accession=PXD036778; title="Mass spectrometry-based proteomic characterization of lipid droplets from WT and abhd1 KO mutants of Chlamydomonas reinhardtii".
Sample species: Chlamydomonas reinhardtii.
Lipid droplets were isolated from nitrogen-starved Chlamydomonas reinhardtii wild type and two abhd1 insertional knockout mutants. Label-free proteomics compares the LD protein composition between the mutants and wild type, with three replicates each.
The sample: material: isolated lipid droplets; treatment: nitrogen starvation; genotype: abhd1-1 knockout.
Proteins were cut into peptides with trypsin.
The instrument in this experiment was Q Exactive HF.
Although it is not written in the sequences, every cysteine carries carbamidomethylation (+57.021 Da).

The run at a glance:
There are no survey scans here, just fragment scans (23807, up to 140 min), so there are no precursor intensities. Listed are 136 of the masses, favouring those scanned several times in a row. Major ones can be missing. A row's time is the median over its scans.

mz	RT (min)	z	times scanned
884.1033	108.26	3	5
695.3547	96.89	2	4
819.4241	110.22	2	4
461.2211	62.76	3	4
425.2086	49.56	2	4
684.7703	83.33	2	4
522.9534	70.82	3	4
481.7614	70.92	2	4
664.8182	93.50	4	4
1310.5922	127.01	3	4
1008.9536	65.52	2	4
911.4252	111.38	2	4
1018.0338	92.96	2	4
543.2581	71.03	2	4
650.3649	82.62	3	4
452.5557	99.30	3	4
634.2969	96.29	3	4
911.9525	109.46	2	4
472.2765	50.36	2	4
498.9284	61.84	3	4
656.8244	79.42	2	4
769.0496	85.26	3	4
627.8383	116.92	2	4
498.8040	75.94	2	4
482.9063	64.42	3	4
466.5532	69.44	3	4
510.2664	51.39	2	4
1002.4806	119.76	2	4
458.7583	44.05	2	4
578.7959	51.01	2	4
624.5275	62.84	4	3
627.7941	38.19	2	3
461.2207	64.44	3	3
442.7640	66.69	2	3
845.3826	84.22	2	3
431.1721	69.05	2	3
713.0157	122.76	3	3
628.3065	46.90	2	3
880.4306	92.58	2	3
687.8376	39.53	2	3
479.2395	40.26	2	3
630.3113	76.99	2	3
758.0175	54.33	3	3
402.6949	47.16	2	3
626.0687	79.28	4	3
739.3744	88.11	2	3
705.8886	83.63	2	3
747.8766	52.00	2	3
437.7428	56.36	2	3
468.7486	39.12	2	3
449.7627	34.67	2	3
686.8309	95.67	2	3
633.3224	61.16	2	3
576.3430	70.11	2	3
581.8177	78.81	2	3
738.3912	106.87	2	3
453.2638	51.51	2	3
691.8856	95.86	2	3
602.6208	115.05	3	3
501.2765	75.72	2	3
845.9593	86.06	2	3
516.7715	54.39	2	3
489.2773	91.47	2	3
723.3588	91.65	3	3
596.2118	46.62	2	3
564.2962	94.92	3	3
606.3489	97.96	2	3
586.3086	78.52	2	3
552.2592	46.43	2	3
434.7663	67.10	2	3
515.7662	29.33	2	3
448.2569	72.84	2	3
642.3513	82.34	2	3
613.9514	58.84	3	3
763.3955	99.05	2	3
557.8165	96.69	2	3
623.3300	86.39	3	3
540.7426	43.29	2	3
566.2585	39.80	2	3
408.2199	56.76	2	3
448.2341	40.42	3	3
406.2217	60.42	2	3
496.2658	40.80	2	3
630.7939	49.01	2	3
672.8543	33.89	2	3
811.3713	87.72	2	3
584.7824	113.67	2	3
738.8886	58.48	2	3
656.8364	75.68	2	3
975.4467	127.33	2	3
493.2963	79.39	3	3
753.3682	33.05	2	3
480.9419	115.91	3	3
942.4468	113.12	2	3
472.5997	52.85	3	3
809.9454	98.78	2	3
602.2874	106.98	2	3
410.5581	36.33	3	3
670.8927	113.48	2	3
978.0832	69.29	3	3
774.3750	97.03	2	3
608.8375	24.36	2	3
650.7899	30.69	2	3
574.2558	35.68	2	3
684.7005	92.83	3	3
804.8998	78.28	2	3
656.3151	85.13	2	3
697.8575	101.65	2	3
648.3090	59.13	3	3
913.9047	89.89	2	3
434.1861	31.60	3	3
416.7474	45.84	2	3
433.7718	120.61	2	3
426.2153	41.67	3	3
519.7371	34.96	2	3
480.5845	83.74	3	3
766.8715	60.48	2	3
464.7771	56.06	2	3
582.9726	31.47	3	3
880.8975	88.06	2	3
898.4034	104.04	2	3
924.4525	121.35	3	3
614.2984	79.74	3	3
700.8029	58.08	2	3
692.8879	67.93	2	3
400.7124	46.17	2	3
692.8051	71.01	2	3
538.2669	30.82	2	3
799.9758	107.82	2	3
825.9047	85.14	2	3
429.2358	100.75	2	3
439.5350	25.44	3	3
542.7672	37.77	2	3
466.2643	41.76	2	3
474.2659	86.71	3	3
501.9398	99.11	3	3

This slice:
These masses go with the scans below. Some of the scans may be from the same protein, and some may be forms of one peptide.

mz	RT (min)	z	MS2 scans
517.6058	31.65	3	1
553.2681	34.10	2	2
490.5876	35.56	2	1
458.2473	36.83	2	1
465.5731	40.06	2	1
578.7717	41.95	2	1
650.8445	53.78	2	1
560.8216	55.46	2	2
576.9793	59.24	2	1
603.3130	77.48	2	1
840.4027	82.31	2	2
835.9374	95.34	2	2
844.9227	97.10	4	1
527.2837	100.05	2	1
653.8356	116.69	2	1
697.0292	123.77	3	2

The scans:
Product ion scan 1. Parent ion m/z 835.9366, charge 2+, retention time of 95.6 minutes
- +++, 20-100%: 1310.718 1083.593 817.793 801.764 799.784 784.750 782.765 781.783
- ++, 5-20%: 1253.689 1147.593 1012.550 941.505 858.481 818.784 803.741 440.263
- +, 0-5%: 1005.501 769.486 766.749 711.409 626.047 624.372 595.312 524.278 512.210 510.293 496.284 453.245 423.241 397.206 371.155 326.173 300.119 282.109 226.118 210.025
Match: APQGGIAAM[Oxidation]FSALPPAR
How sure: fairly high, 90%
Peak labels: 1310.718 -> y14-CH4SO, 440.263 -> y4, 1012.550 -> y10-CH4SO, 1147.593 -> y11, 858.481 -> y8, 1253.689 -> y13-CH4SO, 1005.501 -> y9, 496.284 -> a6, 524.278 -> b6, 595.312 -> b7, 711.409 -> y7, 624.372 -> y6, 326.173 -> y3-NH3, 423.241 -> y4-NH3

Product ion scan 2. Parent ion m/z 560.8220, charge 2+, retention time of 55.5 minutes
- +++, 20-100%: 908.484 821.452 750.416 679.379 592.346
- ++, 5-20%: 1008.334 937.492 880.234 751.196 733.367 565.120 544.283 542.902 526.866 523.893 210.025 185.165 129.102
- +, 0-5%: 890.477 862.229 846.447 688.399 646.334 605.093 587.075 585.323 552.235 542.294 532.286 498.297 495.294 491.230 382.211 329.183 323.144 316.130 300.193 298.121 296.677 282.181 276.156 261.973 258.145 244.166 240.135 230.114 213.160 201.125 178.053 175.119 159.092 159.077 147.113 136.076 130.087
Match: KLEQM[Oxidation]SKLK
How sure: medium, 80%
Lower-ranked matches: another sequence or form (very low, 20%)
Peak labels: 750.416 -> y6, 733.367 -> b6, 129.102 -> y1-H2O, 646.334 -> b5, 147.113 -> y1, 130.087 -> y1-NH3

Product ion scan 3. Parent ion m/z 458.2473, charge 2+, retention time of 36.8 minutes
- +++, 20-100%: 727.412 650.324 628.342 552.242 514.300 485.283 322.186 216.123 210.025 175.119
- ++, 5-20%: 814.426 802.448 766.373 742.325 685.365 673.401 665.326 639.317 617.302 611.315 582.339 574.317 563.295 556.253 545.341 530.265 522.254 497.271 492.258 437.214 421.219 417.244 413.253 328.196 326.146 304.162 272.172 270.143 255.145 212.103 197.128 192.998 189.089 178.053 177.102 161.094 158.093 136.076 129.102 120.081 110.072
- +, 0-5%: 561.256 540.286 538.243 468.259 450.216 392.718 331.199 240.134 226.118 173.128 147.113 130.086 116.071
Match: TSVNPLER
How sure: high, 99%
Peak labels: 514.300 -> y4, 628.342 -> y5, 727.412 -> y6, 175.119 -> y1, 611.315 -> y5-NH3, 304.162 -> y2, 497.271 -> y4-NH3, 189.089 -> b2, 161.094 -> a2, 270.143 -> b3-H2O, 158.093 -> y1-NH3, 417.244 -> y3

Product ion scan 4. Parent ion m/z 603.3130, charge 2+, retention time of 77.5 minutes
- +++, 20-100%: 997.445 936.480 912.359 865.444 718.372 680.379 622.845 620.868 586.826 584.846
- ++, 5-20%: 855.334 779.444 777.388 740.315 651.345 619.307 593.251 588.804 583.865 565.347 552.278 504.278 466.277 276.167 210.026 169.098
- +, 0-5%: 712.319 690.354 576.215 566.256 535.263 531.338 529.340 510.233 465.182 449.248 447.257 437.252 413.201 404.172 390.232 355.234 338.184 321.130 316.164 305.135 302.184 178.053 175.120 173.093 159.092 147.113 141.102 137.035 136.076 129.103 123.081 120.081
Match: TAPAFVDLDTR
How sure: high, 99%
Peak labels: 865.444 -> y7, 936.480 -> y8, 718.372 -> y6, 276.167 -> y2, 619.307 -> y5, 504.278 -> y4, 316.164 -> internal-PAF, 175.120 -> y1, 120.081 -> F immonium, 173.093 -> b2

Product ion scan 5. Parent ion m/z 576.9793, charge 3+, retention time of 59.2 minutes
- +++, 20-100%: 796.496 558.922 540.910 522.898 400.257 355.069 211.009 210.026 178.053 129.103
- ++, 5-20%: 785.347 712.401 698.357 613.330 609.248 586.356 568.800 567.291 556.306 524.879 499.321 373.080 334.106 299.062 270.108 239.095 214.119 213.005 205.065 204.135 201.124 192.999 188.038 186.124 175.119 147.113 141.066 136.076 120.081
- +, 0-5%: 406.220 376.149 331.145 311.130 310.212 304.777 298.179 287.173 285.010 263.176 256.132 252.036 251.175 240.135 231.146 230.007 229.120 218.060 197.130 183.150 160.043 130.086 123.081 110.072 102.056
Match: GM[Oxidation]EVVDTGKPLSVPVGK
How sure: high, 99%
Peak labels: 796.496 -> y8, 400.257 -> y4, 129.103 -> y1-H2O, 186.124 -> y2-H2O, 204.135 -> y2, 334.106 -> b3, 205.065 -> b2, 586.356 -> y6, 270.108 -> b3-CH4SO, 147.113 -> y1, 499.321 -> y5, 141.066 -> b2-CH4SO, 130.086 -> y1-NH3, 287.173 -> internal-TGK, 102.056 -> E immonium, 298.179 -> internal-PLS

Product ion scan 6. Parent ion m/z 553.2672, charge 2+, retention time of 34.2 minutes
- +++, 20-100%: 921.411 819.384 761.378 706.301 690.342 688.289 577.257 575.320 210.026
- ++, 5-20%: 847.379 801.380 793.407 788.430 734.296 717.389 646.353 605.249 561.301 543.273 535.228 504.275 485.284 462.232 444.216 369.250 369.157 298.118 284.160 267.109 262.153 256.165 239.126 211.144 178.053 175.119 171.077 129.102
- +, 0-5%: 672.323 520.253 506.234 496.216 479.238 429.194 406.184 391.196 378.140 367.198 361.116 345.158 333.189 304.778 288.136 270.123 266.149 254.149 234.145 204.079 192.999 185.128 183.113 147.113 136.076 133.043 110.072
Match: ALCAEVEASR
How sure: high, 99%
Peak labels: 921.411 -> y8, 761.378 -> y7, 690.342 -> y6, 561.301 -> y5, 175.119 -> y1, 262.153 -> y2, 462.232 -> y4, 444.216 -> y4-H2O, 361.116 -> internal-CAE, 133.043 -> C(cam) immonium, 333.189 -> y3, 345.158 -> b3, 185.128 -> b2

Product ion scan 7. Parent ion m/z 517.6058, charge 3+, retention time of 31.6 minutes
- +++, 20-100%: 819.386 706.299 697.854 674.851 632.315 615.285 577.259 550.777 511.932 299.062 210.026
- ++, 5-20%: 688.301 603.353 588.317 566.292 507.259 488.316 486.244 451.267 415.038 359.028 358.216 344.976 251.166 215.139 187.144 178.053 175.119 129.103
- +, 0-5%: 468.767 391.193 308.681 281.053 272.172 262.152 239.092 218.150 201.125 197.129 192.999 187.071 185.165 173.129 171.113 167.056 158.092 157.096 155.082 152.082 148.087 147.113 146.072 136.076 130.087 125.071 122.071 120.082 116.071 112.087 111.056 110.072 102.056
Match: RGSQGELTRDYIR
How sure: high, 99%
Peak labels: 550.777 -> b10 2+, 511.932 -> parent-NH3 3+, 615.285 -> b6, 697.854 -> y12 2+, 632.315 -> b11 2+, 175.119 -> y1, 451.267 -> y3, 566.292 -> y4, 486.244 -> b5, 136.076 -> Y immonium, 468.767 -> y7 2+, 102.056 -> E immonium, 158.092 -> y1-NH3, 112.087 -> R-NH3 immonium
Likely interfering peptide: TLLEGEESR, charge 2, m/z 517.26; its peaks: 215.139 -> b2, 262.152 -> y2, 391.193 -> y3, 577.259 -> y5, 706.299 -> y6, 819.386 -> y7

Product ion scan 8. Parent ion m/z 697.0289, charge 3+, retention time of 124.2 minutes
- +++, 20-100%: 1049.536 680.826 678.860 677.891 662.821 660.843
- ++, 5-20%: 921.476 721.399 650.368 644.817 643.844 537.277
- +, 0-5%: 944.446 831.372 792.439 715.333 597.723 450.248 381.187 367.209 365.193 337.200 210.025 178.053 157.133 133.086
Match: AISPPLAAM[Oxidation]TAQEAALSGAFR
How sure: fairly high, 90%
Peak labels: 1049.536 -> y10, 721.399 -> y7, 921.476 -> y9, 537.277 -> y5, 650.368 -> y6, 792.439 -> y8, 450.248 -> y4, 157.133 -> a2

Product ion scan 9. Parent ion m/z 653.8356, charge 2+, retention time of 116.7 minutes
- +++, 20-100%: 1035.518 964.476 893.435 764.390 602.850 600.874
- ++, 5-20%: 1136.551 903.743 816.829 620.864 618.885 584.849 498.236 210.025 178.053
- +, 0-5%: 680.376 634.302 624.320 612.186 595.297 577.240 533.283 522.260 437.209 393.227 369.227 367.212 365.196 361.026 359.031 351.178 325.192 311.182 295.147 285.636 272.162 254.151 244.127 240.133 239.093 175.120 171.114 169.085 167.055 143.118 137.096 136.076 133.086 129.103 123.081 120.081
Match: GLTAAEIEEAFR
How sure: high, 99%
Peak labels: 964.476 -> y8, 893.435 -> y7, 1035.518 -> y9, 764.390 -> y6, 1136.551 -> y10, 254.151 -> b3-H2O, 393.227 -> y3, 175.120 -> y1, 143.118 -> a2, 522.260 -> y4, 120.081 -> F immonium, 171.114 -> b2, 325.192 -> b4-H2O, 272.162 -> b3

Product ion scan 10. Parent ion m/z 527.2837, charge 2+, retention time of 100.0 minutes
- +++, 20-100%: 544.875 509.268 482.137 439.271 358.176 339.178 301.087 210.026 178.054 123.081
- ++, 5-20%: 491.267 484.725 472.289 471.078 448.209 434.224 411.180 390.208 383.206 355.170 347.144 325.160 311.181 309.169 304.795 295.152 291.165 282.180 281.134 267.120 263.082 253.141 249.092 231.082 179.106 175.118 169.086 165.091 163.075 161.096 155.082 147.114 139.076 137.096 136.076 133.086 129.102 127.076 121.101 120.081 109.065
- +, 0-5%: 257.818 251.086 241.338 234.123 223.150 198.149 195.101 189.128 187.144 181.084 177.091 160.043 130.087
Match: no peptide assigned

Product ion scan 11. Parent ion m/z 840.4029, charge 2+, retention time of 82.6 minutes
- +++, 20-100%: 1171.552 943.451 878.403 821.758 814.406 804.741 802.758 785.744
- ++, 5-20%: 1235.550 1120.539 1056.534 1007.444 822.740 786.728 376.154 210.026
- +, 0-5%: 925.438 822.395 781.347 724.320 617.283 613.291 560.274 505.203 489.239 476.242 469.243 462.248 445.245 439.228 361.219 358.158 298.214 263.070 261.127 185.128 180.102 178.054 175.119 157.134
Match: AILM[Oxidation]DLEPGTM[Oxidation]DSVR
How sure: high, 99%
Peak labels: 814.406 -> y8-CH4SO, 878.403 -> y8, 1171.552 -> y11-CH4SO, 943.451 -> y9-CH4SO, 1235.550 -> y11, 1007.444 -> y9, 376.154 -> internal-LM[Oxidation]D, 1056.534 -> y10-CH4SO, 1120.539 -> y10, 361.219 -> y3, 185.128 -> b2, 298.214 -> b3, 781.347 -> y7, 560.274 -> b5, 724.320 -> y6, 489.239 -> internal-ILM[Oxidation]D, 445.245 -> b4, 476.242 -> y4, 175.119 -> y1, 157.134 -> a2, 358.158 -> internal-DLE

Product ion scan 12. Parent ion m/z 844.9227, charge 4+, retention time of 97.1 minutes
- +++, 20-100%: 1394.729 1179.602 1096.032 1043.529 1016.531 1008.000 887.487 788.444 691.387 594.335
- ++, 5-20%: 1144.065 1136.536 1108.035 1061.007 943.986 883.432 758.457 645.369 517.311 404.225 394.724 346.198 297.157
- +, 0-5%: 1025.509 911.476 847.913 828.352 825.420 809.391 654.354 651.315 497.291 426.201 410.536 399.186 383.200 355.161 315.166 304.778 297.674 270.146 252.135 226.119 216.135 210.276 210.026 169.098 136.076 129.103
Match: NVSVNHFLGLSEPYHAPGEAAPATEPPPPPQR
How sure: fairly high, 90%
Peak labels: 788.444 -> y7, 1096.032 -> b21 2+, 1394.729 -> b13, 691.387 -> y6, 594.335 -> y5, 394.724 -> y7 2+, 346.198 -> y6 2+, 883.432 -> b16 2+, 252.135 -> internal-PAT-H2O, 1025.509 -> b30 3+, 911.476 -> b8, 226.119 -> internal-PQ, 497.291 -> y4, 847.913 -> b15 2+, 651.315 -> b6, 426.201 -> internal-PGEAA, 297.674 -> y5 2+, 399.186 -> internal-PATE, 136.076 -> Y immonium, 383.200 -> b4-NH3, 355.161 -> internal-APGE, 270.146 -> internal-PAT, 169.098 -> internal-AP

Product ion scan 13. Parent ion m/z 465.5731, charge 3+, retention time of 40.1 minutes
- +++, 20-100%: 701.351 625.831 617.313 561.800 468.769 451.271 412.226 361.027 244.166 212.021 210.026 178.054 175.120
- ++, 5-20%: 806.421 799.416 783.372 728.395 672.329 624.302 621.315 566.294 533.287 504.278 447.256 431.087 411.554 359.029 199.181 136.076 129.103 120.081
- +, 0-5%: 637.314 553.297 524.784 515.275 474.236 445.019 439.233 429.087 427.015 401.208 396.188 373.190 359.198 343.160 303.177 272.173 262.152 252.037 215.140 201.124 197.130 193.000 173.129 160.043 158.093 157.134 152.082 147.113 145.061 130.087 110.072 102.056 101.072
Relative to scan 7, this peptide measures about 156.10 Da lighter. Shared peaks include scan 7's y1, y3, y4 and y7 2+.
Match: GSQGELTRDYIR
How sure: high, 99%
Peak labels: 561.800 -> y9 2+, 617.313 -> y10-NH3 2+, 625.831 -> y10 2+, 468.769 -> y7 2+, 412.226 -> y6 2+, 175.120 -> y1, 451.271 -> y3, 806.421 -> y6-NH3, 533.287 -> y8 2+, 136.076 -> Y immonium, 566.294 -> y4, 145.061 -> b2, 101.072 -> Q immonium, 158.093 -> y1-NH3, 102.056 -> E immonium, 197.130 -> internal-LT-H2O, 215.140 -> internal-LT

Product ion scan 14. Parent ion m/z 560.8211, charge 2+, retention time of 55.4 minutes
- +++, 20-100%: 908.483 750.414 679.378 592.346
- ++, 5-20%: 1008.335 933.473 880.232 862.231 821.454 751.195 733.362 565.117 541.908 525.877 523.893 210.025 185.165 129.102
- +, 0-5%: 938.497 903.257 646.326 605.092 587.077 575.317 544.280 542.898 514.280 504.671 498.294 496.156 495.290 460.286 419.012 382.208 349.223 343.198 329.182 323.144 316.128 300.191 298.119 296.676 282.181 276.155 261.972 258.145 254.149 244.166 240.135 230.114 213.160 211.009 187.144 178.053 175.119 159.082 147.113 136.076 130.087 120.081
Match: KLEQM[Oxidation]SKLK
How sure: fairly high, 85%
Lower-ranked matches: another sequence or form (very low, 15%)
Peak labels: 750.414 -> y6, 733.362 -> b6, 129.102 -> y1-H2O, 646.326 -> b5, 147.113 -> y1, 130.087 -> y1-NH3

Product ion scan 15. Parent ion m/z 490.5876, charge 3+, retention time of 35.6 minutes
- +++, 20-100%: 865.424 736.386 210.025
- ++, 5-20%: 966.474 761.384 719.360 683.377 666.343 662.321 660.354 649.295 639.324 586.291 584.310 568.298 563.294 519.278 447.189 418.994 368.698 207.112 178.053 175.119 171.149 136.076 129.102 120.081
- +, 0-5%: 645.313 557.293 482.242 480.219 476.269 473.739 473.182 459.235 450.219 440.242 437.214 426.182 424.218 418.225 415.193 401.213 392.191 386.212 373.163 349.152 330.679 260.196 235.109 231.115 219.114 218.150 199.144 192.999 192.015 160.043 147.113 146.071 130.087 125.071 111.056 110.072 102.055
Match: VVASFTEPAQQHR
How sure: high, 99%
Peak labels: 736.386 -> y6, 865.424 -> y7, 966.474 -> y8, 719.360 -> y6-NH3, 175.119 -> y1, 368.698 -> y6 2+, 639.324 -> y5, 120.081 -> F immonium, 171.149 -> a2, 207.112 -> internal-SF-CO, 568.298 -> y4, 199.144 -> b2, 235.109 -> internal-SF, 424.218 -> y7-H2O 2+, 110.072 -> H immonium, 440.242 -> y3, 102.055 -> E immonium

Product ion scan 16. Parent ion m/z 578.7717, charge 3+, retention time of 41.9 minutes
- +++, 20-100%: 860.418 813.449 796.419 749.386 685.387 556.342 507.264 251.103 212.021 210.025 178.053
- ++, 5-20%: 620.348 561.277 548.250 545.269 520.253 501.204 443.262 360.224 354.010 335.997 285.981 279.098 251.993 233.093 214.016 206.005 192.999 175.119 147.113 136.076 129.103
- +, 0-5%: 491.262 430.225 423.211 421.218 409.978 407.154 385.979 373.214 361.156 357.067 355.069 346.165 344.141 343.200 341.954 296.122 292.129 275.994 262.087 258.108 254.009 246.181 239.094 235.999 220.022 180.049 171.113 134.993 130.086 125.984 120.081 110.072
Match: unidentified

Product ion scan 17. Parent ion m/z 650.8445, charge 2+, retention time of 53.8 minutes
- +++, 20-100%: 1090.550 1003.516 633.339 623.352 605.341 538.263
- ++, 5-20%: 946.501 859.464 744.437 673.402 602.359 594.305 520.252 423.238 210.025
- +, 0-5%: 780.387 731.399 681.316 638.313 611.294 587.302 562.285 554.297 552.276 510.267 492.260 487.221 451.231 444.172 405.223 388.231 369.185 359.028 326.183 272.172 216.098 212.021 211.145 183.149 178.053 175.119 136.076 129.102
Match: LPSGSDAATLAAAR
How sure: high, 99%
Peak labels: 1090.550 -> y12, 1003.516 -> y11, 744.437 -> y8, 594.305 -> y13 2+, 859.464 -> y9, 673.402 -> y7, 602.359 -> y6, 946.501 -> y10, 175.119 -> y1, 681.316 -> b8-H2O, 444.172 -> internal-PSGSD, 183.149 -> a2, 211.145 -> b2, 388.231 -> y4

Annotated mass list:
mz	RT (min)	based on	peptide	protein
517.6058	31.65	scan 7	RGSQGELTRDYIR	ABC transporter domain-containing protein (A0A2K3CWL4)
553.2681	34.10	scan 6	ALCAEVEASR	ABC transporter domain-containing protein (A0A2K3CWL4)
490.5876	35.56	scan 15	VVASFTEPAQQHR	Uncharacterized protein (A0A2K3CN32)
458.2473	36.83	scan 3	TSVNPLER	Ysc84 actin-binding domain-containing protein (A0A2K3D6V9)
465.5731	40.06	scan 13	GSQGELTRDYIR	ABC transporter domain-containing protein (A0A2K3CWL4)
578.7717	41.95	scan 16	unassigned	-
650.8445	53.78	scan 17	LPSGSDAATLAAAR	Uncharacterized protein (A0A2K3CN32)
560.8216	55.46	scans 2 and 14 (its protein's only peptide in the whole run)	KLEQM[Oxidation]SKLK	Uncharacterized protein (A0A2K3DFH0) (rests on one peptide)
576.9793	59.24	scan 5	GM[Oxidation]EVVDTGKPLSVPVGK	atpB
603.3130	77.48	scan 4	TAPAFVDLDTR	atpB
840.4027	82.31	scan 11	AILM[Oxidation]DLEPGTM[Oxidation]DSVR	TUBB1
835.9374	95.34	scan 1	APQGGIAAM[Oxidation]FSALPPAR	ABC transporter domain-containing protein (A0A2K3CWL4)
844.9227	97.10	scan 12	NVSVNHFLGLSEPYHAPGEAAPATEPPPPPQR	ABC transporter domain-containing protein (A0A2K3CWL4)
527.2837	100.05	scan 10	unassigned	-
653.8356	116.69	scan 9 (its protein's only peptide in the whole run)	GLTAAEIEEAFR	Peroxisomal membrane protein PEX14 (A0A2K3DBE3) (rests on one peptide)
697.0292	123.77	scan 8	AISPPLAAM[Oxidation]TAQEAALSGAFR	ABC transporter domain-containing protein (A0A2K3CWL4)

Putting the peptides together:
- Scans 1, 6, 7, 8, 12 and 13: 6 peptides of ABC transporter domain-containing protein (CHLRE_15g637761v5, A0A2K3CWL4). These scans cover residues 2-18, 50-59, 260-280, 385-397 and 453-484 of its 786 residues.
- Scans 4 and 5: 2 peptides of ATP synthase subunit beta, chloroplastic (atpB, P06541). These scans cover residues 78-94 and 125-135 of its 481 residues.
- Scans 15 and 17: 2 peptides of Uncharacterized protein (CHLRE_26g756747v5, A0A2K3CN32). These scans cover residues 2-14 and 159-172 of its 282 residues.